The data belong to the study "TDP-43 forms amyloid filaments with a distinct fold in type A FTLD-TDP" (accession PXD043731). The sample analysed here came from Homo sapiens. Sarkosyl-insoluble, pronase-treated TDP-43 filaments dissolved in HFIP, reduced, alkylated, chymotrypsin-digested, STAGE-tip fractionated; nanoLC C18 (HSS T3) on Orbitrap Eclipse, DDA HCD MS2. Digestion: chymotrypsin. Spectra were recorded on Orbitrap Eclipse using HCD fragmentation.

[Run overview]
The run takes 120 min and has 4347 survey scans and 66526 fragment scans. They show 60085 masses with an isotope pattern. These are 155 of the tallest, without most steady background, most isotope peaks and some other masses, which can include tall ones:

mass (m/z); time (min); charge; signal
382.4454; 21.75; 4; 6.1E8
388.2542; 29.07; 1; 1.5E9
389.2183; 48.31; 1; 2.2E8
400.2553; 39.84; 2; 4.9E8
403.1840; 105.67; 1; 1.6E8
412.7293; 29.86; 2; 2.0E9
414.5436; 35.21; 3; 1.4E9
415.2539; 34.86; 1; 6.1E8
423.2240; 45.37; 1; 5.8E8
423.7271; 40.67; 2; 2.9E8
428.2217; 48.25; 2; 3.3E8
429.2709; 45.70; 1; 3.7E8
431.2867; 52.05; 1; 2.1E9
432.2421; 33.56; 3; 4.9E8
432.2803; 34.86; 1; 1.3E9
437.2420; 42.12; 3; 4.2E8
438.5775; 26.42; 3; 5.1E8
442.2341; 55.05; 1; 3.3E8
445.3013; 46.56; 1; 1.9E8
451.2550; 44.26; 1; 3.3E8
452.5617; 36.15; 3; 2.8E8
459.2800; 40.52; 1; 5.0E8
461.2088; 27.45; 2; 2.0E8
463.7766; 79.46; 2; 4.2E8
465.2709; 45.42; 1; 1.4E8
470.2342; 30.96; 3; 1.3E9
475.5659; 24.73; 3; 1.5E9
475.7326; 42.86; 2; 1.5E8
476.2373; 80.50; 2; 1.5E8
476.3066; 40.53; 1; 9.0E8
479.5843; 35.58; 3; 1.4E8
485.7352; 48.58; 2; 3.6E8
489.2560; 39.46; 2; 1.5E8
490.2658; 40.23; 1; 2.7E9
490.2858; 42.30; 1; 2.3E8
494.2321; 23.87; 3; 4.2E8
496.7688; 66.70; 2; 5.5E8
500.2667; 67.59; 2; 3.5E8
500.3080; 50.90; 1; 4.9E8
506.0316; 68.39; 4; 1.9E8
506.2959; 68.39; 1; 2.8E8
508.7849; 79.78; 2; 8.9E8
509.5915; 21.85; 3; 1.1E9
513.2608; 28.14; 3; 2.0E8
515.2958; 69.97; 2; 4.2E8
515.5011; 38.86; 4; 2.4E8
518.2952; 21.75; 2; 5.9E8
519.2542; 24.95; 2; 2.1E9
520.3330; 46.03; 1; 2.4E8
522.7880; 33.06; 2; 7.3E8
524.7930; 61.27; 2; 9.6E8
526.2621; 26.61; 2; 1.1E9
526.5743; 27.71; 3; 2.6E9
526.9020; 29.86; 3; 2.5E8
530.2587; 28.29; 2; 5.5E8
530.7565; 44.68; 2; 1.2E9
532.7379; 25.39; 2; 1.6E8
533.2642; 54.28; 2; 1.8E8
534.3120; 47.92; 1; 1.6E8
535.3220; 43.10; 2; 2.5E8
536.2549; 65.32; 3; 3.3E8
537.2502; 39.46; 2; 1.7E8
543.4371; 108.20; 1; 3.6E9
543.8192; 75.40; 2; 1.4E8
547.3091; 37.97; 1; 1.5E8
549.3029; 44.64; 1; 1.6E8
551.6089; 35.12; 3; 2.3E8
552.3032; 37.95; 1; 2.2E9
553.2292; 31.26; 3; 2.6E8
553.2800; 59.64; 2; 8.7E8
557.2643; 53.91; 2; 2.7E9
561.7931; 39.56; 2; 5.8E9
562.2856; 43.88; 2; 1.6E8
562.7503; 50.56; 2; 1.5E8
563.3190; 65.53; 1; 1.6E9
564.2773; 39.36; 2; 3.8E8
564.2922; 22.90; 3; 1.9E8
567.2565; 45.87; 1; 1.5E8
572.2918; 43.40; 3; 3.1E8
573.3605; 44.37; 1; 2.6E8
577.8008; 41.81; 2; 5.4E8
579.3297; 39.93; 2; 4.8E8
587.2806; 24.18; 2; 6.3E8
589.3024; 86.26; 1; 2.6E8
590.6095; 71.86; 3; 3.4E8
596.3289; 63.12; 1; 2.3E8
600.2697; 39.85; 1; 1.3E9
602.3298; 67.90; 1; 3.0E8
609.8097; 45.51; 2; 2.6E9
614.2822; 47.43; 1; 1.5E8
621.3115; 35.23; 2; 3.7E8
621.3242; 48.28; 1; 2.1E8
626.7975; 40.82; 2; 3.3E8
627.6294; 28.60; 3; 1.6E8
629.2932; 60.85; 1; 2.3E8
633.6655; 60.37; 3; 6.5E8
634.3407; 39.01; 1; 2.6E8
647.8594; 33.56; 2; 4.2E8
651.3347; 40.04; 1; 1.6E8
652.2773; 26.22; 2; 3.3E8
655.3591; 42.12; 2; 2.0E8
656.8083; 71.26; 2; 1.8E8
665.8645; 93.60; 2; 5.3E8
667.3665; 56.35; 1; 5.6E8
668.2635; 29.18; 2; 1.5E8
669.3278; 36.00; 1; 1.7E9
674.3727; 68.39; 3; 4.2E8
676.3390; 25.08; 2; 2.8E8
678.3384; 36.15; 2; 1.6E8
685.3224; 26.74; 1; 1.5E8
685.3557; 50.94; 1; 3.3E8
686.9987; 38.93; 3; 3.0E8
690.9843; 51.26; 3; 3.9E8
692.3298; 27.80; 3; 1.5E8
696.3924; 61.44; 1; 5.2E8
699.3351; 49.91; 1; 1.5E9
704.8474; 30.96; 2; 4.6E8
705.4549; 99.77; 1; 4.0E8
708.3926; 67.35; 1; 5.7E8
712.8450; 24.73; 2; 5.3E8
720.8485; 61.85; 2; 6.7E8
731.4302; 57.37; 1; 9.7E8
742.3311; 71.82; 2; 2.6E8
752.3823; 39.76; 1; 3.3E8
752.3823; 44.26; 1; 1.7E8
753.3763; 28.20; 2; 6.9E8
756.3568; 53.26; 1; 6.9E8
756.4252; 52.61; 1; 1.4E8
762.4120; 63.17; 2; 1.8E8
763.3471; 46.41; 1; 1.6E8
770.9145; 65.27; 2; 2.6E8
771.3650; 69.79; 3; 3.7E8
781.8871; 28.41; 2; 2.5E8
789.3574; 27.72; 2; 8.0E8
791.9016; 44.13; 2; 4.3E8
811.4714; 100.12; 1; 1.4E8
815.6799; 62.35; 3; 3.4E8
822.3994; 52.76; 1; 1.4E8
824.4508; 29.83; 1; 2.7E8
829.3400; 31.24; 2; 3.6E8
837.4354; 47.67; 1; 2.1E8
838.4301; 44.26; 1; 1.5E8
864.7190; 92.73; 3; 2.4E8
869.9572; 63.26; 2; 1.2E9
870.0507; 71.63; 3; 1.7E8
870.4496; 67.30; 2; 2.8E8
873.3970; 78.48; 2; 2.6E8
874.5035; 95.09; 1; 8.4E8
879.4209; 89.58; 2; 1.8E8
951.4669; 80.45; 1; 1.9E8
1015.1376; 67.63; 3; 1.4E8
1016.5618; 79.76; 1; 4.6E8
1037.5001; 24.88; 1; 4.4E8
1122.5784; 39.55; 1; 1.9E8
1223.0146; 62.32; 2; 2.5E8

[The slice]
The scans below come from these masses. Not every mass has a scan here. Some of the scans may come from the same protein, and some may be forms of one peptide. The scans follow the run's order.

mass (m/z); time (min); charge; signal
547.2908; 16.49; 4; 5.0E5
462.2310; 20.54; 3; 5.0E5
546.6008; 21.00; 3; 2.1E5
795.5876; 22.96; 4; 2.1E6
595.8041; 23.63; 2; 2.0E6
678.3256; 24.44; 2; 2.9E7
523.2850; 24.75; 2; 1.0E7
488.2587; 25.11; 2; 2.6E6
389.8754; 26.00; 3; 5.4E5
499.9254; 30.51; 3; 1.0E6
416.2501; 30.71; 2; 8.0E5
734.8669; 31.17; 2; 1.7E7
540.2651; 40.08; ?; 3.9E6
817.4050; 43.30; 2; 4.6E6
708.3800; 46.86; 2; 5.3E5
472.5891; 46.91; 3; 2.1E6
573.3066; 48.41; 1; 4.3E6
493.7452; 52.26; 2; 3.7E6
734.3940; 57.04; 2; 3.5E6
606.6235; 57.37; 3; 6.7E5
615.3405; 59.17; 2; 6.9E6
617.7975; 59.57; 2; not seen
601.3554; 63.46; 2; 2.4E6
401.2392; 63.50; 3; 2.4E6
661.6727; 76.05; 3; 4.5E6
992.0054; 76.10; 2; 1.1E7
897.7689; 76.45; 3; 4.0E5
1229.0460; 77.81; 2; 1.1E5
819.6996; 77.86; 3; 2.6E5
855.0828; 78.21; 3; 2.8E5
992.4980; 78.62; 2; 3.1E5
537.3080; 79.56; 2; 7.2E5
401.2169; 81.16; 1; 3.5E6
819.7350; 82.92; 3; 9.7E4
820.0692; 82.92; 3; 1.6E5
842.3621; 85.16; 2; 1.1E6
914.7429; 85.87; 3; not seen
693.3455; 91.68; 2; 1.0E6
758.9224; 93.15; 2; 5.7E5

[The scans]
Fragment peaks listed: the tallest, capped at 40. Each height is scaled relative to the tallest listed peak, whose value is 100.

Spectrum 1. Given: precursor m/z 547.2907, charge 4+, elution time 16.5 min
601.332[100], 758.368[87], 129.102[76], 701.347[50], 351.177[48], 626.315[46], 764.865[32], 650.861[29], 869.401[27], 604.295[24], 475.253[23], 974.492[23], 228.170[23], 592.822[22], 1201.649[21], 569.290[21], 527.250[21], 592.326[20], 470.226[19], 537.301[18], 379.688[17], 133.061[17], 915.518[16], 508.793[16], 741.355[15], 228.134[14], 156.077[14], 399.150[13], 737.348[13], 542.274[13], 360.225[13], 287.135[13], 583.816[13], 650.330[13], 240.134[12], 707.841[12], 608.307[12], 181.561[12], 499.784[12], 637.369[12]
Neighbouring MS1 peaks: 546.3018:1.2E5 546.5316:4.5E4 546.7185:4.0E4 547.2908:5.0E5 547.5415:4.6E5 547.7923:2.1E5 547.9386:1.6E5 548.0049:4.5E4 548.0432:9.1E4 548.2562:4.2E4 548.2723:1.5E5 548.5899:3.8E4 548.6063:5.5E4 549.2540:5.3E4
Fragment annotation:
133.061 → y1 +N
360.225 → y3 +KV
475.253 → y4 +D
604.295 → y5 +E
701.347 → y6 +P
351.177 → y6++
758.368 → y7 +G
379.688 → y7++
228.170 → b2 +VK
915.518 → b9
508.793 → b10++ +T
537.301 → b11++ +G
1201.649 → b12 +Q
601.332 → b12++
650.861 → b13++ +V
869.401 → y8-NH3
499.784 → b10-H2O++
592.326 → b12-H2O++
592.822 → b12-NH3++
228.134 → internal QV
287.135 → internal TGQ
399.150 → internal GPED
470.226 → internal PEDK
569.290 → internal PEDKV
Likeliest peptide: VKNTSKGTVTGQVQGPEDKVN
Certainty: secure, 99%

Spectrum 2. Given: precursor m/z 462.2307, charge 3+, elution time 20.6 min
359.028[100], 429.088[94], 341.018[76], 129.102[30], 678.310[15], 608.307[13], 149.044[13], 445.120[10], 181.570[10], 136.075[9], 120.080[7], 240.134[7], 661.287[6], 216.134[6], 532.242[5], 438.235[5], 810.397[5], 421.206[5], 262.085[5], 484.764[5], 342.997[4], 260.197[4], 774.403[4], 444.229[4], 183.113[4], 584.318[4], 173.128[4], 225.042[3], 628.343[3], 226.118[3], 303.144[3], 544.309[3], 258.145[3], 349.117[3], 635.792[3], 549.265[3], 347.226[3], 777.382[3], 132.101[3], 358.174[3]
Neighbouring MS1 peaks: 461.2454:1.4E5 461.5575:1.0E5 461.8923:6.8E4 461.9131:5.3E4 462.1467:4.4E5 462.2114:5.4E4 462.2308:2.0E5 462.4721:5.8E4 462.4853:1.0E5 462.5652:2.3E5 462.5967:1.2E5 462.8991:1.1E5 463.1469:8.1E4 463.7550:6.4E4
Fragment annotation:
132.101 → y1 +L
260.197 → y2 +K
347.226 → y3 +S
608.307 → y5 +M(ox)N
258.145 → b2 +KE
421.206 → b3 +Y
549.265 → b4 +Q
678.310 → b5 +E
777.382 → b6 +V
544.309 → y5-CH4SO
240.134 → b2-H2O
532.242 → b4-NH3
661.287 → b5-NH3
136.075 → Y immonium
Likeliest peptide: KEYQEVM(ox)NSKL
Certainty: secure, 99%

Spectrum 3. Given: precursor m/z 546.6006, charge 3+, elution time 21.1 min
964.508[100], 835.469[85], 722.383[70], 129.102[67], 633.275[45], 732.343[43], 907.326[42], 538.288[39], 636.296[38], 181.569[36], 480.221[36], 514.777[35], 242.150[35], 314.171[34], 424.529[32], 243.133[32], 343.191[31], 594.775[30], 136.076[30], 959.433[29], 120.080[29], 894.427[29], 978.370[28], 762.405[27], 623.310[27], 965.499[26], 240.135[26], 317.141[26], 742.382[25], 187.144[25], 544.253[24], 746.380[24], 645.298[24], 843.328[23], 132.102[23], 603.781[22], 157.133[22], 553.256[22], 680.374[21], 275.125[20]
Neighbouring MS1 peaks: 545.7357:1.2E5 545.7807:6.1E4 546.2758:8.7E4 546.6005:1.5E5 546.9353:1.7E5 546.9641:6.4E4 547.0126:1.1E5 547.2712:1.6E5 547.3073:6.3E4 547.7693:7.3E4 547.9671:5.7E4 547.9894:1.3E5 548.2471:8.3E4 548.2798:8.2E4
Fragment annotation:
132.102 → y1 +L
762.405 → y7
275.125 → b2 +HH
633.275 → b5 +QTE
317.141 → b5++
732.343 → b6 +V
553.256 → b10++
603.781 → b11++ +T
242.150 → y2-H2O
243.133 → y2-NH3
314.171 → y3-NH3
959.433 → b9-H2O
480.221 → b9-H2O++
544.253 → b10-H2O++
594.775 → b11-H2O++
645.298 → b12-H2O++
Likeliest peptide: HHQTEVSGTQTTAQL
Certainty: secure, 99%

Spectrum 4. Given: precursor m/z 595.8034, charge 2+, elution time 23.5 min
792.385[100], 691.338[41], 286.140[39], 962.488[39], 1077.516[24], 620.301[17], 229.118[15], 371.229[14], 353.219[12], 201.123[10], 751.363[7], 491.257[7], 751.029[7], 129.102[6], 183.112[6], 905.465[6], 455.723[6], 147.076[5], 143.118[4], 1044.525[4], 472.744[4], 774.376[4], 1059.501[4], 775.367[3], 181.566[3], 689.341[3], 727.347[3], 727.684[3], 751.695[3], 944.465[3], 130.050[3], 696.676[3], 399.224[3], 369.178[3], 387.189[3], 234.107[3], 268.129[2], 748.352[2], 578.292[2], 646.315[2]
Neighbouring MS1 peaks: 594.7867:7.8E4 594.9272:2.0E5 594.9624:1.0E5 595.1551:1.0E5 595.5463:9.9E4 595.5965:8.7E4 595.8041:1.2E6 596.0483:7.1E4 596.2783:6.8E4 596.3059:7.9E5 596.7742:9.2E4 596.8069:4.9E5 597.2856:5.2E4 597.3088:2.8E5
Fragment annotation:
147.076 → y1 +Q
234.107 → y2 +S
491.257 → y4 +RT
620.301 → y5 +E
691.338 → y6 +A
792.385 → y7 +T
905.465 → y8 +L
962.488 → y9 +G
1077.516 → y10 +D
229.118 → b2 +LD
286.140 → b3 +G
399.224 → b4 +L
1044.525 → b10
130.050 → y1-NH3
774.376 → y7-H2O
472.744 → y9-H2O++
1059.501 → y10-H2O
268.129 → b3-H2O
201.123 → a2
371.229 → a4
387.189 → internal DGLT
Likeliest peptide: LDGLTAERTSQ
Certainty: secure, 99%

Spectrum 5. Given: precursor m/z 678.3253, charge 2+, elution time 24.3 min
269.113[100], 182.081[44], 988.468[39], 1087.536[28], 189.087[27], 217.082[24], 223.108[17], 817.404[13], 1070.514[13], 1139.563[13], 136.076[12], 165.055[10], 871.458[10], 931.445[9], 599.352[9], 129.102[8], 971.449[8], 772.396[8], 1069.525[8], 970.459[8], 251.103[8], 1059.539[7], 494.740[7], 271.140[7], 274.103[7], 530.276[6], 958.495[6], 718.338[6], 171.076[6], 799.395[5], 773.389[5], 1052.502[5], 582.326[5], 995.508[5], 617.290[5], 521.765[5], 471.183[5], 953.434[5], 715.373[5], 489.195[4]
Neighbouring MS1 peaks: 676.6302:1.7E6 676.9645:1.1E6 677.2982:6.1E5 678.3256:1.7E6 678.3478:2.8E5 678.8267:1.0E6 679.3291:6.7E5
Fragment annotation:
182.081 → y1 +Y
269.113 → y2 +S
1139.563 → y11
217.082 → b2 +ES
274.103 → b3 +G
489.195 → b6 +GSA
931.445 → b10
1087.536 → b11 +R
251.103 → y2-H2O
471.183 → b6-H2O
1069.525 → b11-H2O
1070.514 → b11-NH3
189.087 → a2
1059.539 → a11
136.076 → Y immonium
Likeliest peptide: ESGGSADITLRSY
Certainty: secure, 98%

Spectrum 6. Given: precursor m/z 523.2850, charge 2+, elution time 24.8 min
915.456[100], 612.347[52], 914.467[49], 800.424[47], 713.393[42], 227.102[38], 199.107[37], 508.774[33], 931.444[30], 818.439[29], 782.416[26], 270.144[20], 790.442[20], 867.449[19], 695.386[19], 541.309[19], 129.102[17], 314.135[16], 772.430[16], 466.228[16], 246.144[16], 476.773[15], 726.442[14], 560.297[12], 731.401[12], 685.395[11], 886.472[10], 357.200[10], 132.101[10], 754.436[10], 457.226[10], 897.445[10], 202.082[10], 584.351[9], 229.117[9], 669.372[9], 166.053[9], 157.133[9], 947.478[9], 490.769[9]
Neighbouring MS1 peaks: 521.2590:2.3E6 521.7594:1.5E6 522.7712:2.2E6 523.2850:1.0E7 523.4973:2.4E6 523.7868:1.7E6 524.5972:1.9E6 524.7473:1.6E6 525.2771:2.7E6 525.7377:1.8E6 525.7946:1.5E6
Fragment annotation:
132.101 → y1 +L
246.144 → y2 +N
541.309 → b5
612.347 → b6 +A
713.393 → b7 +T
357.200 → b7++
800.424 → b8 +S
914.467 → b9 +N
229.117 → y2-NH3
695.386 → b7-H2O
782.416 → b8-H2O
897.445 → b9-NH3
157.133 → a2
584.351 → a6
685.395 → a7
772.430 → a8
886.472 → a9
Likeliest peptide: AIREAATSNL
Certainty: secure, 99%

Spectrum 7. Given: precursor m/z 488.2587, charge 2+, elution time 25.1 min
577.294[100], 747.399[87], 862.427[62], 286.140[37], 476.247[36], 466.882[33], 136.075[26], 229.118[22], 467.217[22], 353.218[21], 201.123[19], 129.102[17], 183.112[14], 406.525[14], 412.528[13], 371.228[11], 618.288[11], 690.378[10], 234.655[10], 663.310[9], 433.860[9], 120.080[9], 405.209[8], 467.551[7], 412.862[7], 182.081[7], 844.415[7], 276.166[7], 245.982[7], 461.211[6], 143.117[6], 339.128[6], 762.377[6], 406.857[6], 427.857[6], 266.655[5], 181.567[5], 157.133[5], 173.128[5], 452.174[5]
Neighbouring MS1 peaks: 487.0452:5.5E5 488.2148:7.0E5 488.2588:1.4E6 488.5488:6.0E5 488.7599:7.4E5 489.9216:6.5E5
Against scan 4, the neutral mass is about 215.09 Da lighter. Recurring here: that scan's b2 and b3. Shifted by that mass: that scan's y4 to 276.166 (y2 here), y5 to 405.209 (y3 here), y6 to 476.247 (y4 here), y7 to 577.294 (y5 here), y8 to 690.378 (y6 here).
Fragment annotation:
276.166 → y2 +RT
405.209 → y3 +E
476.247 → y4 +A
577.294 → y5 +T
690.378 → y6 +L
747.399 → y7 +G
862.427 → y8 +D
229.118 → b2 +LD
286.140 → b3 +G
844.415 → y8-H2O
201.123 → a2
Likeliest peptide: LDGLTAERT
Certainty: secure, 99%

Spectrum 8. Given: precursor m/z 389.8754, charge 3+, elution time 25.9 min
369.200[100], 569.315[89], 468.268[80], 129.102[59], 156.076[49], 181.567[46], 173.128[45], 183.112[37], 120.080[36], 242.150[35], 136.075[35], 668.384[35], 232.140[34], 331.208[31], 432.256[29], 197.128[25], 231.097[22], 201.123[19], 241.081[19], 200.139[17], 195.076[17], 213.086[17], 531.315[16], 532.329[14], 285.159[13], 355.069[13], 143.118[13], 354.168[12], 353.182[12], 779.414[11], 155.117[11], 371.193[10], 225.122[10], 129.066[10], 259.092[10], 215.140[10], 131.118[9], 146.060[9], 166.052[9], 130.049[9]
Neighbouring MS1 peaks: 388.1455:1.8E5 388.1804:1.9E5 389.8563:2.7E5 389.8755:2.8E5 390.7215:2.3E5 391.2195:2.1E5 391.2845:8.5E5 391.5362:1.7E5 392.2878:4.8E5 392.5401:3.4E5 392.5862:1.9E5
Fragment annotation:
156.076 → y1 +H
369.200 → y3 +GR
468.268 → y4 +V
569.315 → y5 +T
285.159 → y5++
668.384 → y6 +V
259.092 → b2 +EE
779.414 → y7-NH3
241.081 → b2-H2O
354.168 → b3-H2O
231.097 → a2
173.128 → internal VT-CO
183.112 → internal VT-H2O
201.123 → internal VT
242.150 → internal LQ
353.182 → internal ELQ-H2O
371.193 → internal ELQ
Likeliest peptide: EELQVTVGRH
Certainty: secure, 99%

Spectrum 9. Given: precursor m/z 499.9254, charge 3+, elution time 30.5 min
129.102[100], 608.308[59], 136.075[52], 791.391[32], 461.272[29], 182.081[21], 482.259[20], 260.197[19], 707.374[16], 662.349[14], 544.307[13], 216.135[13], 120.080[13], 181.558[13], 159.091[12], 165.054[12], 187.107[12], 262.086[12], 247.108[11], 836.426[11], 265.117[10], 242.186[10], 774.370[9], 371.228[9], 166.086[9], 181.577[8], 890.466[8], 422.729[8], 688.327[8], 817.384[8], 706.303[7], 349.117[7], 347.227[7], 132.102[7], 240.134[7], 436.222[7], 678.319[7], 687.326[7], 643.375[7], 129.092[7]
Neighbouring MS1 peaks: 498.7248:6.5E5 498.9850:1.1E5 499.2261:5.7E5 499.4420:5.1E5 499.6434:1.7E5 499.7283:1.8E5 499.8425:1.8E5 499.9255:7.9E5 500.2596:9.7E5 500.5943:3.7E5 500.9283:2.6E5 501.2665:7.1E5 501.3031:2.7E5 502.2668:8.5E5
Compared with scan 2, the neutral mass is about 113.08 Da heavier. Recurring here: that scan's y1, y2, y3 and y5. Moved by the same mass: that scan's b2 to 371.228 (b3 here), b4 to 662.349 (b5 here), b5 to 791.391 (b6 here), b6 to 890.466 (b7 here).
Fragment annotation:
132.102 → y1 +L
260.197 → y2 +K
347.227 → y3 +S
461.272 → y4 +N
608.308 → y5 +M(ox)
707.374 → y6 +V
836.426 → y7 +E
242.186 → b2 +LK
371.228 → b3 +E
662.349 → b5 +YQ
791.391 → b6 +E
890.466 → b7 +V
544.307 → y5-CH4SO
643.375 → y6-CH4SO
774.370 → b6-NH3
216.135 → internal SK
262.086 → internal M(ox)N
349.117 → internal M(ox)NS
136.075 → Y immonium
Likeliest peptide: LKEYQEVM(ox)NSKL
Certainty: secure, 98%

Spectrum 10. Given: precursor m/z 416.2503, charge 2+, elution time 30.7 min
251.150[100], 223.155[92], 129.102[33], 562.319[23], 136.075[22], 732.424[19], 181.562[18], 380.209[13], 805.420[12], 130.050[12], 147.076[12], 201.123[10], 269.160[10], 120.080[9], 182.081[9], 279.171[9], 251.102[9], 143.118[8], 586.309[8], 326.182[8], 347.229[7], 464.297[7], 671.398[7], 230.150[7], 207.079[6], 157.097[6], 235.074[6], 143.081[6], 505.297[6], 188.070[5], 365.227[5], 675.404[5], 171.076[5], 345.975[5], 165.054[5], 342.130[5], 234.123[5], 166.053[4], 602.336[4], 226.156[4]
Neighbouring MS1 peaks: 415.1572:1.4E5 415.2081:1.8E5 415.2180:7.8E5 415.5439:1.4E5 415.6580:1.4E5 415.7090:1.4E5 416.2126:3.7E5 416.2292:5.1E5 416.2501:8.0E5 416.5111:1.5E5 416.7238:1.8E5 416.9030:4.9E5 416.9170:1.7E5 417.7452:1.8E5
Fragment annotation:
347.229 → y3 +KSI
505.297 → y5 +GT
562.319 → y6 +G
675.404 → y7 +L
732.424 → y8 +G
157.097 → b2 +VG
201.123 → y2-H2O
129.102 → a2
Likeliest peptide: VGLGGTKSI
Certainty: secure, 99%

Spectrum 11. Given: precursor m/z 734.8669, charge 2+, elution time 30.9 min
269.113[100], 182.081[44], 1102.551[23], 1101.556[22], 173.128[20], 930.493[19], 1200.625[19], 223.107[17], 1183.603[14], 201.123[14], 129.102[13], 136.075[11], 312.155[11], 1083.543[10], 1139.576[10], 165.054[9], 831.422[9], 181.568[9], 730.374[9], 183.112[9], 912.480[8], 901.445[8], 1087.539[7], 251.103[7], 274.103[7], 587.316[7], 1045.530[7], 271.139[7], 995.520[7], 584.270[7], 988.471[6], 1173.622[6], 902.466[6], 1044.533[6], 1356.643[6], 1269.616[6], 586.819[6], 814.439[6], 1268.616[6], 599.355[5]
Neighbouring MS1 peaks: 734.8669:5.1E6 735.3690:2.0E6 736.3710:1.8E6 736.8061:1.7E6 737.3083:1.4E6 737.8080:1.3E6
Fragment annotation:
182.081 → y1 +Y
269.113 → y2 +S
1139.576 → y11
1044.533 → b11
1200.625 → b12 +R
251.103 → y2-H2O
312.155 → b3-H2O
584.270 → b7-H2O
1183.603 → b12-NH3
274.103 → internal ESG
136.075 → Y immonium
1045.530 → b11 iso1
Likeliest peptide: LESGGSADITLRSY
Certainty: outside chance, 35%
Competing matches: LSEGGSADITLRSY, outside chance, 30%

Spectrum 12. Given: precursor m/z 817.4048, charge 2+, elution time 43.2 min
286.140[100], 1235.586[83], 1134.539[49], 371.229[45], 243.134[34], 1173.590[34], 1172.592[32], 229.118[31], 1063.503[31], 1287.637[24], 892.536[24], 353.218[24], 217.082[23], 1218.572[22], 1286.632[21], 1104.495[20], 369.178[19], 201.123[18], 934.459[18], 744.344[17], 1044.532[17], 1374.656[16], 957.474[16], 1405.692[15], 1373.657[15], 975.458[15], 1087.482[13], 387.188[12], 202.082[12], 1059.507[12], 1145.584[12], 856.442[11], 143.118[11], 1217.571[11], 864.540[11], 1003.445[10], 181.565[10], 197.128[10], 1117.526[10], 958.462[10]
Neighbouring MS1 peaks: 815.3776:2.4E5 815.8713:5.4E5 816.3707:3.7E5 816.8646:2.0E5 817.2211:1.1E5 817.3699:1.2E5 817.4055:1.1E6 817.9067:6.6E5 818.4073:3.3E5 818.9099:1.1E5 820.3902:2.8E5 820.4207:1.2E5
Against scan 4, this peptide measures about 443.20 Da heavier. Shared peaks include that scan's b2, b3 and b10. Moved by the same mass: scan 4's y4 to 934.459 (y8 here), y5 to 1063.503 (y9 here), y6 to 1134.539 (y10 here), y7 to 1235.586 (y11 here), y9 to 1405.692 (y13 here).
Fragment annotation:
934.459 → y8
1063.503 → y9 +E
1134.539 → y10 +A
1235.586 → y11 +T
1405.692 → y13 +GL
229.118 → b2 +LD
286.140 → b3 +G
1044.532 → b10
1172.592 → b11 +Q
1286.632 → b12 +N
1373.657 → b13 +S
243.134 → y2-H2O
1217.571 → y11-H2O
201.123 → a2
202.082 → internal NS
217.082 → internal SE
387.188 → internal DGLT
1173.590 → b11 iso1
1287.637 → b12 iso1
1374.656 → b13 iso1
Likeliest peptide: LDGLTAERTSQNSEL
Certainty: secure, 99%

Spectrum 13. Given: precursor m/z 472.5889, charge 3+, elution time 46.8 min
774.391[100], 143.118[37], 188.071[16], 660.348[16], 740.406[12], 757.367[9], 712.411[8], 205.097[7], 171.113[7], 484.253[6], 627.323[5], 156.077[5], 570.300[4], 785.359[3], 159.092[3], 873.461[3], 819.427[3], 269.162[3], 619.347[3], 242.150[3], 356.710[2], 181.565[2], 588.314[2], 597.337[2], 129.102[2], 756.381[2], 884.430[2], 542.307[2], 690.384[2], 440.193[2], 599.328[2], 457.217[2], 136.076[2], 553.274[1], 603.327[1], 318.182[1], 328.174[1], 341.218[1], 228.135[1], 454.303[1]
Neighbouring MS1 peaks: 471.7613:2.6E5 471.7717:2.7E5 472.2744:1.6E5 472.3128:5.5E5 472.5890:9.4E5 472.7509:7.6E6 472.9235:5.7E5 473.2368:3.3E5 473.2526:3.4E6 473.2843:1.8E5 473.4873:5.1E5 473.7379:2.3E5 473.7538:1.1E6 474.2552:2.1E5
Fragment annotation:
156.077 → y1 +H
269.162 → y2 +I
484.253 → y4 +SQ
597.337 → y5 +I
619.347 → b5
690.384 → b6 +A
819.427 → b7 +E
136.076 → Y immonium
Likeliest peptide: KVLYDAEISQIH
Certainty: probable, 90%

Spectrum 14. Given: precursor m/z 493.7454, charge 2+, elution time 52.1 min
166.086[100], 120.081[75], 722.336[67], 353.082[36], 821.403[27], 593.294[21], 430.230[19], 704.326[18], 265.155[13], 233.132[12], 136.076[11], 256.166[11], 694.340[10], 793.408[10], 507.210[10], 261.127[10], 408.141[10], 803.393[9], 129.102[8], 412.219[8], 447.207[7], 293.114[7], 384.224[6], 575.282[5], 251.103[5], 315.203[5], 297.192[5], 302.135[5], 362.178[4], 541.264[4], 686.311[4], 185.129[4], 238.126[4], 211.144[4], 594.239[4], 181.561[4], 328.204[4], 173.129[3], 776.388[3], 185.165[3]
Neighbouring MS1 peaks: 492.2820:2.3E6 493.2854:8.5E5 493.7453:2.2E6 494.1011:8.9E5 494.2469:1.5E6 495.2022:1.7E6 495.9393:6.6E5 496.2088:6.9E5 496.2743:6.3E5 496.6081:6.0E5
Fragment annotation:
166.086 → y1 +F
265.155 → y2 +V
315.203 → b3 +KSV
430.230 → b4 +D
593.294 → b5 +Y
722.336 → b6 +E
821.403 → b7 +V
297.192 → b3-H2O
412.219 → b4-H2O
575.282 → b5-H2O
704.326 → b6-H2O
803.393 → b7-H2O
694.340 → a6
793.408 → a7
293.114 → internal YE
302.135 → internal SVD
408.141 → internal DYE
507.210 → internal VDYE
120.081 → F immonium
136.076 → Y immonium
Likeliest peptide: KSVDYEVF
Certainty: secure, 99%

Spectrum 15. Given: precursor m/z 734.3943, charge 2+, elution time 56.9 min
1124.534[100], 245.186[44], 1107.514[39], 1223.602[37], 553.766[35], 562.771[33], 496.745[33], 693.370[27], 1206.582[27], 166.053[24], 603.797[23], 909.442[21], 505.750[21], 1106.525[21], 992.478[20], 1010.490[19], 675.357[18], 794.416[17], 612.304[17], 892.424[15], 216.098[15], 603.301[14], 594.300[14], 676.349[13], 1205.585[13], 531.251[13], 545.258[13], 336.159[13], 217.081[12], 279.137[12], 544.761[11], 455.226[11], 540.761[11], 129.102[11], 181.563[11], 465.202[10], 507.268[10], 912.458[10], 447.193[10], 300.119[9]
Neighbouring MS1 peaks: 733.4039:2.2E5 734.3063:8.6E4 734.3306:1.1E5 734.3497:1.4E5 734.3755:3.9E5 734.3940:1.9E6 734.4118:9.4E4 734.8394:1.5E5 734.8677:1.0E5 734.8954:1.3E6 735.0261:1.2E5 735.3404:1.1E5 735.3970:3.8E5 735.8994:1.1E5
Fragment annotation:
245.186 → y2 +IL
507.268 → b4
594.300 → b5 +S
693.370 → b6 +V
794.416 → b7 +T
909.442 → b8 +D
455.226 → b8++
1010.490 → b9 +T
505.750 → b9++
1124.534 → b10 +N
562.771 → b10++
1223.602 → b11 +V
612.304 → b11++
675.357 → b6-H2O
676.349 → b6-NH3
892.424 → b8-NH3
992.478 → b9-H2O
496.745 → b9-H2O++
1106.525 → b10-H2O
1107.514 → b10-NH3
553.766 → b10-H2O++
1205.585 → b11-H2O
1206.582 → b11-NH3
603.301 → b11-H2O++
603.797 → b11-NH3++
216.098 → internal QS
217.081 → internal TD
Likeliest peptide: QIHQSVTDTNVIL
Certainty: secure, 99%

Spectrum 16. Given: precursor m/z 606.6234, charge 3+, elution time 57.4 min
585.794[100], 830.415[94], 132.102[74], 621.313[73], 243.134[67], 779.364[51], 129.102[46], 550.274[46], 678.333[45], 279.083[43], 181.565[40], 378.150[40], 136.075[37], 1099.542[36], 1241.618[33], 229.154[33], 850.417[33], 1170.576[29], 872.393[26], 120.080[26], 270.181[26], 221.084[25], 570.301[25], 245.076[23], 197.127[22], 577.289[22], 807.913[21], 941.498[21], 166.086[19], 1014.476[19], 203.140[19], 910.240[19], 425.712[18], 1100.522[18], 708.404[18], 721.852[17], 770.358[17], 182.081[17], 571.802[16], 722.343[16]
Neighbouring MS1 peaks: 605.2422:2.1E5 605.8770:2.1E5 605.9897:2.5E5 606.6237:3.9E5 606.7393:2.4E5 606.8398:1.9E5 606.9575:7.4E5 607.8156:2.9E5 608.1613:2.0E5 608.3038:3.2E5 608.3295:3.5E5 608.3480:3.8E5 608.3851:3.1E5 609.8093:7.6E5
Fragment annotation:
132.102 → y1 +L
708.404 → b6
1099.542 → b9 +DFE
550.274 → b9++
1170.576 → b10 +A
585.794 → b10++
1241.618 → b11 +A
621.313 → b11++
678.333 → b12++ +N
721.852 → b13++ +S
779.364 → b14++ +D
243.134 → y2-H2O
770.358 → b14-H2O++
245.076 → internal DE
120.080 → F immonium
Likeliest peptide: KVETLHDFEAANSDEL
Certainty: secure, 99%

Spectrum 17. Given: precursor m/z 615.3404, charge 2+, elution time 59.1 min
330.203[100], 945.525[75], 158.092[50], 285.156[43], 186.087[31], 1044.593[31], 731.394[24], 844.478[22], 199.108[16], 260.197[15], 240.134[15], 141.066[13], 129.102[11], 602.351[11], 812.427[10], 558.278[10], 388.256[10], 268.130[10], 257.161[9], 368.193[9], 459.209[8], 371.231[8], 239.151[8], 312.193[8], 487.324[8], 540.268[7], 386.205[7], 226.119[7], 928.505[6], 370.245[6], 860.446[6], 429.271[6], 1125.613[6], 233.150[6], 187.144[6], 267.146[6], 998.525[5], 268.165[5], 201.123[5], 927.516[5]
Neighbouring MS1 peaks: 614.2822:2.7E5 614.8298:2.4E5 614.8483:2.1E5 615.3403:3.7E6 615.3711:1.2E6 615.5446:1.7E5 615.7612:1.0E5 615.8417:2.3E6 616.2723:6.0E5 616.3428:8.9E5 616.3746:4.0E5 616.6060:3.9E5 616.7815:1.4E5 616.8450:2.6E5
Fragment annotation:
260.197 → y2 +KL
388.256 → y3 +Q
487.324 → y4 +V
602.351 → y5 +D
731.394 → y6 +E
844.478 → y7 +I
945.525 → y8 +T
1044.593 → y9 +V
186.087 → b2 +NA
285.156 → b3 +V
386.205 → b4 +T
370.245 → y3-H2O
371.231 → y3-NH3
927.516 → y8-H2O
928.505 → y8-NH3
267.146 → b3-H2O
268.130 → b3-NH3
368.193 → b4-H2O
158.092 → a2
257.161 → a3
201.123 → internal VT
459.209 → internal TIED
Likeliest peptide: NAVTIEDVQKL
Certainty: secure, 99%

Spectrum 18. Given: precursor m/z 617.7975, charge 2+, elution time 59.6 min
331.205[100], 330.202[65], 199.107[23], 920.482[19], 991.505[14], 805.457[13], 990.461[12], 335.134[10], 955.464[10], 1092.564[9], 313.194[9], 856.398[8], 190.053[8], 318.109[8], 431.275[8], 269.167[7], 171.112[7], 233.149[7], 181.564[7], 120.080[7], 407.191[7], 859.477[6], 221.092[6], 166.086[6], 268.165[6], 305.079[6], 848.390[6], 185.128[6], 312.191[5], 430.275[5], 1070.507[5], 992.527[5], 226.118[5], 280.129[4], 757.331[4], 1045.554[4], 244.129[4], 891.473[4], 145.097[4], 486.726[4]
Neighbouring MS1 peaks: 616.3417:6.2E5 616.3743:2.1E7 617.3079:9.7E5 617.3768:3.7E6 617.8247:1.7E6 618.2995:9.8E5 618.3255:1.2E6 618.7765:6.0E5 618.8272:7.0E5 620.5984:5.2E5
Fragment annotation:
166.086 → y1 +F
280.129 → y2 +N
859.477 → y7
190.053 → b1 +(ac)-M(ox)
305.079 → b2 +D
757.331 → b6
856.398 → b7 +V
955.464 → b8 +V
891.473 → b8-CH4SO
120.080 → F immonium
Likeliest peptide: (ac)-M(ox)DAPRQVVNF
Certainty: probable, 90%

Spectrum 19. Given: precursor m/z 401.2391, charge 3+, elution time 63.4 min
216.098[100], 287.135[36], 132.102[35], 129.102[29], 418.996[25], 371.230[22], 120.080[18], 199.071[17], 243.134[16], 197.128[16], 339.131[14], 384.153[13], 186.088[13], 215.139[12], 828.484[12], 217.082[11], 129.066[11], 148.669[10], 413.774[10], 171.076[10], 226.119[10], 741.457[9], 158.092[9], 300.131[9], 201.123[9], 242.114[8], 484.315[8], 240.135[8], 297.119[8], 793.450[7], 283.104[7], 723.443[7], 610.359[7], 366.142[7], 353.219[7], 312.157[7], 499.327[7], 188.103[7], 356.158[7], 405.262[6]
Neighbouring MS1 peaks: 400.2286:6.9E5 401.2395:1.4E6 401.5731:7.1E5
Fragment annotation:
132.102 → y1 +L
371.230 → b3 +KEI
499.327 → b4 +K
741.457 → b6 +IE
243.134 → y2-H2O
240.135 → b2-H2O
353.219 → b3-H2O
723.443 → b6-H2O
Likeliest peptide: KEIKIEISEL
Certainty: probable, 90%

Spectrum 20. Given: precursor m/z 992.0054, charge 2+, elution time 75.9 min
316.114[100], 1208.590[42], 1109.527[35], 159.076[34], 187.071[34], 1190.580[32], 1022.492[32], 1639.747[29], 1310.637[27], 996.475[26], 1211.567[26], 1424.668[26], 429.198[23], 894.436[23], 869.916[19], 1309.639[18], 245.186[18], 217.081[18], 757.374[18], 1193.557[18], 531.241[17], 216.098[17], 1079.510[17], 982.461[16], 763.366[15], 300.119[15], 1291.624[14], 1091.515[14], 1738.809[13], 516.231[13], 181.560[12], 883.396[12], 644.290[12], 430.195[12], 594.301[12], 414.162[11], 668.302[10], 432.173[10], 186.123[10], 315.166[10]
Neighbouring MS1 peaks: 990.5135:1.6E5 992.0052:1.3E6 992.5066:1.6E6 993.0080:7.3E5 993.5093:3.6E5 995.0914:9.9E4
Relative to scan 15, this peptide measures about 515.22 Da heavier. Recurring here: scan 15's y2. Moved by the same mass: scan 15's b4 to 1022.492 (b9 here), b5 to 1109.527 (b10 here), b6 to 1208.590 (b11 here), b7 to 1309.639 (b12 here), b8 to 1424.668 (b13 here).
Fragment annotation:
245.186 → y2 +IL
187.071 → b2 +DA
316.114 → b3 +E
429.198 → b4 +I
516.231 → b5 +S
644.290 → b6 +Q
757.374 → b7 +I
894.436 → b8 +H
1022.492 → b9 +Q
1109.527 → b10 +S
1208.590 → b11 +V
1309.639 → b12 +T
1424.668 → b13 +D
763.366 → b14++ +T
1639.747 → b15 +N
1738.809 → b16 +V
869.916 → b16++
1091.515 → b10-H2O
1190.580 → b11-H2O
1291.624 → b12-H2O
159.076 → a2
216.098 → internal SQ
217.081 → internal TD
315.166 → internal QSV
430.195 → internal DTNV
432.173 → internal TDTN
1310.637 → b12 iso1
Likeliest peptide: DAEISQIHQSVTDTNVIL
Certainty: secure, 99%

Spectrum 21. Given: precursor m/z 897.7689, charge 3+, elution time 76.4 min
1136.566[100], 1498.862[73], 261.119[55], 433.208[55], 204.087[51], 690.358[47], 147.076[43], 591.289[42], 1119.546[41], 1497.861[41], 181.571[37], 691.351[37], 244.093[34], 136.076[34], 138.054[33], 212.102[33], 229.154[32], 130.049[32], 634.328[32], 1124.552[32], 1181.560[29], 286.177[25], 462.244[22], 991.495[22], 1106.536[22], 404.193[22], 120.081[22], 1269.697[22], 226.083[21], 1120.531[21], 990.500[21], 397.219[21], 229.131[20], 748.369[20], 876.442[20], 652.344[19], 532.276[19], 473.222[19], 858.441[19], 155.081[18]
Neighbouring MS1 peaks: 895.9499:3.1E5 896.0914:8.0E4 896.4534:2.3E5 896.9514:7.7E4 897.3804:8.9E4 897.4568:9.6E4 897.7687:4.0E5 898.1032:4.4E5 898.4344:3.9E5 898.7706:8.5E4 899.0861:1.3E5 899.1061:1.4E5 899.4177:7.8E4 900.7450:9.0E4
Fragment annotation:
147.076 → y1 +Q
261.119 → y2 +N
1136.566 → y11
212.102 → b3 +GGP
652.344 → b9
1124.552 → b15
1181.560 → b16 +G
130.049 → y1-NH3
244.093 → y2-NH3
1119.546 → y11-NH3
634.328 → b9-H2O
691.351 → b10-H2O
748.369 → b11-H2O
1106.536 → b15-H2O
155.081 → internal GP
286.177 → internal VSV
462.244 → internal PGGIH
591.289 → internal PGGIHE
120.081 → F immonium
136.076 → Y immonium
Likeliest peptide: GGPGGVGGLGGPGGFGPGGYPGGIHEVSVNQ
Certainty: uncertain, 60%

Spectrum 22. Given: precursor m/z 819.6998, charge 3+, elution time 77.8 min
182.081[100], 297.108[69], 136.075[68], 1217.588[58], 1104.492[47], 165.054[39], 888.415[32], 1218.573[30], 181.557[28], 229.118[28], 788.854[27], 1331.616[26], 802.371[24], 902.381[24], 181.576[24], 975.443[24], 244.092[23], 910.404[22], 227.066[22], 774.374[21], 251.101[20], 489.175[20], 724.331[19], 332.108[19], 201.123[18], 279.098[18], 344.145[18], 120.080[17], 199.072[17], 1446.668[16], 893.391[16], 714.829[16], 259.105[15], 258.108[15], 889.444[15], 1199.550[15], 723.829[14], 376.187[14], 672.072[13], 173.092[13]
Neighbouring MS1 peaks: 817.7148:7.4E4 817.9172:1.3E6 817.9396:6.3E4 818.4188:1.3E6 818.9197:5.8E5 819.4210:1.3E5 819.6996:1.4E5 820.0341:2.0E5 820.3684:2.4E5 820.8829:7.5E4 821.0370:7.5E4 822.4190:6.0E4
Fragment annotation:
182.081 → y1 +Y
297.108 → y2 +D
173.092 → b2 +TA
774.374 → b7
888.415 → b8 +N
975.443 → b9 +S
1104.492 → b10 +E
1331.616 → b12 +LN
788.854 → b14++ +NM
910.404 → b16++ +QD
279.098 → y2-H2O
201.123 → internal DL-CO
229.118 → internal DL
244.092 → internal QD
344.145 → internal VED
489.175 → internal NMQD
136.075 → Y immonium
Likeliest peptide: TAERTSQNSELNNMQDLVEDY
Certainty: secure, 99%

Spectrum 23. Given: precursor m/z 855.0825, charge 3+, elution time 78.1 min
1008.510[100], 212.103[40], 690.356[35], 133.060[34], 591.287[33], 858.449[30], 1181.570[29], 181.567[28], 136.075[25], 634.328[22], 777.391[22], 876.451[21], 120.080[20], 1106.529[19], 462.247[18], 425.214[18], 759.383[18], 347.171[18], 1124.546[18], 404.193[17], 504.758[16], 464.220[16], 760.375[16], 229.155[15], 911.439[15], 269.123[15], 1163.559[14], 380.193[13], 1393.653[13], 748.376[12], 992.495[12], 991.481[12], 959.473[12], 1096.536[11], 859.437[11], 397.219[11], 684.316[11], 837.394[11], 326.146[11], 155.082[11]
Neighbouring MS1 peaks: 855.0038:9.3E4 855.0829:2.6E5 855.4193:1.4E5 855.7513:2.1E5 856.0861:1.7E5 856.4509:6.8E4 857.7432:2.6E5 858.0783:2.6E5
Fragment annotation:
133.060 → y1 +N
1008.510 → y10
504.758 → y10++
212.103 → b3 +GGP
269.123 → b4 +G
326.146 → b5 +G
425.214 → b6 +V
1124.546 → b15
1181.570 → b16 +G
991.481 → y10-NH3
464.220 → b7-H2O
634.328 → b9-H2O
748.376 → b11-H2O
959.473 → b14-H2O
1106.529 → b15-H2O
1163.559 → b16-H2O
397.219 → a6
155.082 → internal GP
380.193 → internal IHE
462.247 → internal PGGIH
591.287 → internal PGGIHE
120.080 → F immonium
136.075 → Y immonium
Likeliest peptide: GGPGGVGGLGGPGGFGPGGYPGGIHEVSVN
Certainty: probable, 90%

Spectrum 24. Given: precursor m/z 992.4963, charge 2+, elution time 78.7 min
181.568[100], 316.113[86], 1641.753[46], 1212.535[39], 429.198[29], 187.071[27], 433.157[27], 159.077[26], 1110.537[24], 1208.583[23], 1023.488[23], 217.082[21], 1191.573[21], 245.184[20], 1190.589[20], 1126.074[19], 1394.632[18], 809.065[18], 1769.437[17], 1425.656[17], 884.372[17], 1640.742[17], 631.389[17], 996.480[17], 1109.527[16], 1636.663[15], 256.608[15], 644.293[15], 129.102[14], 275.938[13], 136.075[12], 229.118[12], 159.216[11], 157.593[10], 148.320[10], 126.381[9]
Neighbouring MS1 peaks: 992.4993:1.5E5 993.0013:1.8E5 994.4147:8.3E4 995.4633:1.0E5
Against scan 20, this peptide measures about 0.98 Da heavier. The peaks in common include that scan's b2, b3, b4, b6, b10, b11 and y2. Moved by the same mass: that scan's b15 to 1640.742.
Fragment annotation:
245.184 → y2 +IL
187.071 → b2 +DA
316.113 → b3 +E
429.198 → b4 +I
644.293 → b6 +SQ
1109.527 → b10
1208.583 → b11 +V
1640.742 → b15
1190.589 → b11-H2O
1191.573 → b11-NH3
159.077 → a2
433.157 → internal TDTN(deam)
Likeliest peptide: DAEISQIHQSVTDTN(deam)VIL
Certainty: favoured, 75%
Competing matches: DAEISQIHQ(deam)SVTDTNVIL, outside chance, 5%

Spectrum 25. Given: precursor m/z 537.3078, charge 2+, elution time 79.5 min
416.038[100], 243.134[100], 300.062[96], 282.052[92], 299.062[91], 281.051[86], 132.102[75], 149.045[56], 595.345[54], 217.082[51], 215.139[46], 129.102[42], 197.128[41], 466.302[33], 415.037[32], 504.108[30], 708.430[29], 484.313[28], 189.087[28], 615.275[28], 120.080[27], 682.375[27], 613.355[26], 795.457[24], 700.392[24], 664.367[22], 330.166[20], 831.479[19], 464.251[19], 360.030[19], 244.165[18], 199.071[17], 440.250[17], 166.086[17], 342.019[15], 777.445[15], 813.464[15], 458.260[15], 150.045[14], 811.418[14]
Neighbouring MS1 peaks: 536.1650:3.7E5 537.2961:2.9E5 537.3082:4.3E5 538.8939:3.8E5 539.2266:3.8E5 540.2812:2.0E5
Against scan 19, the neutral mass is about 128.09 Da lighter. The peaks in common include scan 19's y1. Shifted by that mass: scan 19's b3 to 243.134 (b2 here), b6 to 613.355 (b5 here).
Fragment annotation:
132.102 → y1 +L
831.479 → y7
243.134 → b2 +EI
484.313 → b4 +KI
613.355 → b5 +E
813.464 → b7 +IS
330.166 → y3-H2O
466.302 → b4-H2O
595.345 → b5-H2O
708.430 → b6-H2O
795.457 → b7-H2O
215.139 → a2
Likeliest peptide: EIKIEISEL
Certainty: secure, 99%

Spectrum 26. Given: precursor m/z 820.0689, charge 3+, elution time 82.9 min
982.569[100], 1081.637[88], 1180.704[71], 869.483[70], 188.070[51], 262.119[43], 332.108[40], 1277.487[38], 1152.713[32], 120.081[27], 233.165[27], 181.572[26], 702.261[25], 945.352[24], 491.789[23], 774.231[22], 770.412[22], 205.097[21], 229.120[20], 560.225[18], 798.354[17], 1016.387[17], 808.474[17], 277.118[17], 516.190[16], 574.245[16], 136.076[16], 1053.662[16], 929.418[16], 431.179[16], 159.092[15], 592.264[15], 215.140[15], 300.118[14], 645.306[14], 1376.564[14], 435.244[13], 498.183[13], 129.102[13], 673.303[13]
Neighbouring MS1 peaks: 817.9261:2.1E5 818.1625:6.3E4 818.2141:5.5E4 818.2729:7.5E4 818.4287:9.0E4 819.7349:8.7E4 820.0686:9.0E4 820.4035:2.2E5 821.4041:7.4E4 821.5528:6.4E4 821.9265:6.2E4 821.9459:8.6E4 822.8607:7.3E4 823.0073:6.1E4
Fragment annotation:
205.097 → y1 +W
262.119 → y2 +G
1277.487 → y12
1376.564 → y13 +V
215.140 → b2 +TL
770.412 → b7
869.483 → b8 +V
435.244 → b8++
982.569 → b9 +L
491.789 → b9++
1081.637 → b10 +V
1180.704 → b11 +V
1152.713 → a11
300.118 → internal PSD
332.108 → internal DSE
516.190 → internal PSDSE
159.092 → W immonium
Likeliest peptide: TLQRGDVVLVVPSDSEADQDAGW isolated at M+1
Certainty: probable, 90%

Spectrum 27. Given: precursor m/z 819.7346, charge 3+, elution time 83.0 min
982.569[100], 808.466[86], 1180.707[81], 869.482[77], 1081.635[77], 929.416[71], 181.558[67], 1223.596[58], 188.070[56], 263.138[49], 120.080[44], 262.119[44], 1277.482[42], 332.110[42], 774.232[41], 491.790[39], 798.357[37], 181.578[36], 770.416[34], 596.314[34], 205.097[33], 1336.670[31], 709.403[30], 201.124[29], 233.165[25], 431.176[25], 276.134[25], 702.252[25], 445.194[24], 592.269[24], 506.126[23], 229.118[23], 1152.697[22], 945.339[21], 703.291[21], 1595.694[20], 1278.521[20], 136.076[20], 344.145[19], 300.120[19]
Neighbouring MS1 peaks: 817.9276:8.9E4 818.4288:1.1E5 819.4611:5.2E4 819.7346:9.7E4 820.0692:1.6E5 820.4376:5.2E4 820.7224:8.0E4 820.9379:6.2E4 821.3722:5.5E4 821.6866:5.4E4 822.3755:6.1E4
Fragment annotation:
205.097 → y1 +W
262.119 → y2 +G
1277.482 → y12
770.416 → b7
869.482 → b8 +V
982.569 → b9 +L
491.790 → b9++
1081.635 → b10 +V
1180.707 → b11 +V
300.120 → internal PSD
332.110 → internal DSE
Likeliest peptide: TLQRGDVVLVVPSDSEADQDAGW
Certainty: probable, 90%

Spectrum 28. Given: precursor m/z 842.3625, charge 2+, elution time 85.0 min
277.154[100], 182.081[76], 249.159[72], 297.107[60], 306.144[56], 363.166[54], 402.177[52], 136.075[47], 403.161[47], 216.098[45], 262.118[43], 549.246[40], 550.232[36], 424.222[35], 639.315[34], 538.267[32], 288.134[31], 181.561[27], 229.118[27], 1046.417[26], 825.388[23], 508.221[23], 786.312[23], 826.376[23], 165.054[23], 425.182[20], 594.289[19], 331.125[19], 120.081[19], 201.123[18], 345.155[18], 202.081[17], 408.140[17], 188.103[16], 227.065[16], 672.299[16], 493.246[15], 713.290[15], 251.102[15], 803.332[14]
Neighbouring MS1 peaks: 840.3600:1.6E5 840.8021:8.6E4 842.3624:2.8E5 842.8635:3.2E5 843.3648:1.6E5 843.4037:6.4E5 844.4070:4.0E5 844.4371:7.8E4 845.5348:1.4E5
Relative to scan 22, this peptide measures about 773.37 Da lighter. The peaks in common include that scan's y1 and y2. Shifted by that mass: that scan's b9 to 202.081 (b2 here), b10 to 331.125 (b3 here).
Fragment annotation:
182.081 → y1 +Y
297.107 → y2 +D
202.081 → b2 +NS
331.125 → b3 +E
672.299 → b6 +LNN
803.332 → b7 +M
1046.417 → b9 +QD
408.140 → y3-H2O
786.312 → b7-NH3
136.075 → Y immonium
Likeliest peptide: NSELNNMQDLVEDY
Certainty: secure, 99%

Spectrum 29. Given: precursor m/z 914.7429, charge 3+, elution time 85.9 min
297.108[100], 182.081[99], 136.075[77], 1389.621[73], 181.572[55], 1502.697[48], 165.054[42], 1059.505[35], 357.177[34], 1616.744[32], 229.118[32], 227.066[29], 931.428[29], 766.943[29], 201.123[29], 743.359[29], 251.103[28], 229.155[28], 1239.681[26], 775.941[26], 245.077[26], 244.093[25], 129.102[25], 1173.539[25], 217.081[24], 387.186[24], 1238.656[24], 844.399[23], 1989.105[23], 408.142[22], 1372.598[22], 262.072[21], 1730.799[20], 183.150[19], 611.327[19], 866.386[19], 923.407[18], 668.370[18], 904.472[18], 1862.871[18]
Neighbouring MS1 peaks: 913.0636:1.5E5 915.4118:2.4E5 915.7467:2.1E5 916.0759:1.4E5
Against scan 22, the neutral mass is about 285.13 Da heavier. The peaks in common include scan 22's y1 and y2. Shifted by that mass, divided by the ion's charge: scan 22's b7 to 1059.505 (b10 here), b8 to 1173.539 (b11 here), b10 to 1389.621 (b13 here), b12 to 1616.744 (b15 here), b14++ to 931.428 (b17++ here).
Fragment annotation:
182.081 → y1 +Y
297.108 → y2 +D
387.186 → b4
743.359 → b7 +AER
844.399 → b8 +T
1059.505 → b10 +SQ
1173.539 → b11 +N
1389.621 → b13 +SE
1502.697 → b14 +L
1616.744 → b15 +N
1730.799 → b16 +N
931.428 → b17++ +M
408.142 → y3-H2O
1372.598 → b13-NH3
201.123 → internal DL-CO
217.081 → internal SE
227.066 → internal ED-H2O
229.118 → internal DL
244.093 → internal QD
245.077 → internal ED
357.177 → internal ELN
136.075 → Y immonium
Likeliest peptide: DGLTAERTSQNSELNNMQDLVEDY
Certainty: secure, 98%

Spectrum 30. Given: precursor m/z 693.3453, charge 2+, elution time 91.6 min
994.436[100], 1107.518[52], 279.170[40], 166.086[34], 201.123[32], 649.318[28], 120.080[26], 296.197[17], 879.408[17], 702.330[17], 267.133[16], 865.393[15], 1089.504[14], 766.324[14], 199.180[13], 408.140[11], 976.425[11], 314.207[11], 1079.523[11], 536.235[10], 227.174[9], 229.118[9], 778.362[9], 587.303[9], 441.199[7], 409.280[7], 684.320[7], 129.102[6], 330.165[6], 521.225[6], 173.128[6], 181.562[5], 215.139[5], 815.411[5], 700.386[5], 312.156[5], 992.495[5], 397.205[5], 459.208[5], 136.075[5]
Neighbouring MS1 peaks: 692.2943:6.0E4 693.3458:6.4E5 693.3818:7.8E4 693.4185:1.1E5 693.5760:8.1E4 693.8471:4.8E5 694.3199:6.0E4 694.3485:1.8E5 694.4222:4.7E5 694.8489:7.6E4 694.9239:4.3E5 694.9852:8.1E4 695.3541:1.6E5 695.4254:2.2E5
Fragment annotation:
166.086 → y1 +F
279.170 → y2 +L
229.118 → b2 +DL
330.165 → b3 +T
459.208 → b4 +E
587.303 → b5 +K
702.330 → b6 +D
865.393 → b7 +Y
994.436 → b8 +E
1107.518 → b9 +I
312.156 → b3-H2O
441.199 → b4-H2O
684.320 → b6-H2O
976.425 → b8-H2O
1089.504 → b9-H2O
201.123 → a2
1079.523 → a9
199.180 → internal IL-CO
215.139 → internal LT
227.174 → internal IL
408.140 → internal DYE
521.225 → internal DYEI
536.235 → internal EKDY
120.080 → F immonium
136.075 → Y immonium
Likeliest peptide: DLTEKDYEILF
Certainty: secure, 99%

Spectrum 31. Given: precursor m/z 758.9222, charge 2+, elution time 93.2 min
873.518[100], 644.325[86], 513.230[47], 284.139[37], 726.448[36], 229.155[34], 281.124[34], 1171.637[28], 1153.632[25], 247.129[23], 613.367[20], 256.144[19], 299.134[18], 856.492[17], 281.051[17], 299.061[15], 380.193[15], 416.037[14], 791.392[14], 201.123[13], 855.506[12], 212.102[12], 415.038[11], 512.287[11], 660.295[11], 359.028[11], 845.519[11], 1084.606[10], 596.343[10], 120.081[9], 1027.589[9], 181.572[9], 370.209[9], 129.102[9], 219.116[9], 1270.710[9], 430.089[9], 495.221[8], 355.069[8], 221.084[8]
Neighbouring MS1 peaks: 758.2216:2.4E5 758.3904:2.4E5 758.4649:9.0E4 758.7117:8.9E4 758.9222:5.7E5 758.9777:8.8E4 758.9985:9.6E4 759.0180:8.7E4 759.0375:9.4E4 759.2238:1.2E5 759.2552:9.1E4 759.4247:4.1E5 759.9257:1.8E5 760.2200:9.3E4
Fragment annotation:
247.129 → y2 +DL
644.325 → y7
791.392 → y8 +F
613.367 → b6
726.448 → b7 +L
873.518 → b8 +F
1027.589 → b10 +PG
1084.606 → b11 +G
1171.637 → b12 +S
1270.710 → b13 +V
596.343 → b6-NH3
855.506 → b8-H2O
856.492 → b8-NH3
1153.632 → b12-H2O
845.519 → a8
201.123 → internal SI
212.102 → internal PGG
299.134 → internal PGGS
513.230 → internal PGGSVD
120.081 → F immonium
Likeliest peptide: KSINGILFPGGSVDL
Certainty: secure, 99%

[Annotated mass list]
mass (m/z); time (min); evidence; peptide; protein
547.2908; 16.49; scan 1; VKNTSKGTVTGQVQGPEDKVN; ACYP2
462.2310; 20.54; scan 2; KEYQEVM(ox)NSKL; KRT85 (or a close relative)
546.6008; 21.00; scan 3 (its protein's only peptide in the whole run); HHQTEVSGTQTTAQL; NRCAM (rests on one peptide)
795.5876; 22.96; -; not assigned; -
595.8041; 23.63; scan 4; LDGLTAERTSQ; KRT2 (or a close relative)
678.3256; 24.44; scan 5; ESGGSADITLRSY; SH2B2
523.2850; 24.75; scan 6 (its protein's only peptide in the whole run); AIREAATSNL; PPP2R1A (rests on one peptide)
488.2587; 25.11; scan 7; LDGLTAERT; KRT2 (or a close relative)
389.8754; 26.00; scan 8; EELQVTVGRH; KRT2 (or a close relative)
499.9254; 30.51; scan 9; LKEYQEVM(ox)NSKL; KRT85 (or a close relative)
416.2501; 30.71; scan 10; VGLGGTKSI; KRT2 (or a close relative)
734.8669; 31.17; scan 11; LESGGSADITLRSY (only a guess); SH2B2, if the peptide is right
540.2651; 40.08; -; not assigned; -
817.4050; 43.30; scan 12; LDGLTAERTSQNSEL; KRT2 (or a close relative)
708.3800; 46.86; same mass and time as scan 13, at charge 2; KVLYDAEISQIH; KRT2 (or a close relative)
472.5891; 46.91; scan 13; KVLYDAEISQIH; KRT2 (or a close relative)
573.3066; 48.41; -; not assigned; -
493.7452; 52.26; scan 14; KSVDYEVF; ACYP2
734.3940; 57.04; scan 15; QIHQSVTDTNVIL; KRT2 (or a close relative)
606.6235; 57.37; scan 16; KVETLHDFEAANSDEL; AMPH
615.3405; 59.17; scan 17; NAVTIEDVQKL; PSAT1
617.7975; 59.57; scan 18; (ac)-M(ox)DAPRQVVNF; PSAT1
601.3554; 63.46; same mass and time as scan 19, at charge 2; KEIKIEISEL; KRT2 (or a close relative)
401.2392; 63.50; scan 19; KEIKIEISEL; KRT2 (or a close relative)
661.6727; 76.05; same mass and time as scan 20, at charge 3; DAEISQIHQSVTDTNVIL; KRT2 (or a close relative)
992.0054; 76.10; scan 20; DAEISQIHQSVTDTNVIL; KRT2 (or a close relative)
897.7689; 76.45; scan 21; GGPGGVGGLGGPGGFGPGGYPGGIHEVSVNQ (uncertain); KRT2 (or a close relative), if the peptide is right
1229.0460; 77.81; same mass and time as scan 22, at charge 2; TAERTSQNSELNNMQDLVEDY; KRT2 (or a close relative)
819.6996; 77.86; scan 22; TAERTSQNSELNNMQDLVEDY; KRT2 (or a close relative)
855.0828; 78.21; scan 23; GGPGGVGGLGGPGGFGPGGYPGGIHEVSVN; KRT2 (or a close relative)
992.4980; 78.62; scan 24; DAEISQIHQSVTDTN(deam)VIL (uncertain); KRT2 (or a close relative), if the peptide is right
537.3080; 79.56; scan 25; EIKIEISEL; KRT2 (or a close relative)
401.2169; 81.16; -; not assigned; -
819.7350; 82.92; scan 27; TLQRGDVVLVVPSDSEADQDAGW; AMPH
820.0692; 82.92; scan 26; TLQRGDVVLVVPSDSEADQDAGW isolated at M+1; AMPH
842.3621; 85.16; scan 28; NSELNNMQDLVEDY; KRT2 (or a close relative)
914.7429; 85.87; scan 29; DGLTAERTSQNSELNNMQDLVEDY; KRT2 (or a close relative)
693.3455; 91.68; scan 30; DLTEKDYEILF; GGH
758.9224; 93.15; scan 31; KSINGILFPGGSVDL; GGH

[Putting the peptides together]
- Scans 1 and 14: 2 peptides of Acylphosphatase-2 (ACYP2, P14621). These scans cover residues 8-15 and 40-60 of its 99 residues.
- Scans 2 and 9: 2 peptides of Keratin, type II cuticular Hb5 (KRT85, P78386). These scans cover residues 403-414 of its 507 residues. Each could also come from a close relative.
- Scans 4, 7, 8, 10, 12, 13, 15, 19, 20, 22, 23, 25, 28 and 29: 14 peptides of Keratin, type II cytoskeletal 2 epidermal (KRT2, P35908). These scans cover residues 64-72, 127-156, 240-264, 314-335, 376-385 and 390-399 of its 639 residues. Scans 21 and 24 may belong here too.
- Scans 16, 26 and 27: 2 peptides of Amphiphysin (AMPH, P49418). These scans cover residues 626-664 of its 695 residues.
- Scans 17 and 18: 2 peptides of Phosphoserine aminotransferase (PSAT1, Q9Y617). These scans cover residues 1-10 and 347-357 of its 370 residues.
- Scans 30 and 31: 2 peptides of Gamma-glutamyl hydrolase (GGH, Q92820). These scans cover residues 77-102 of its 318 residues.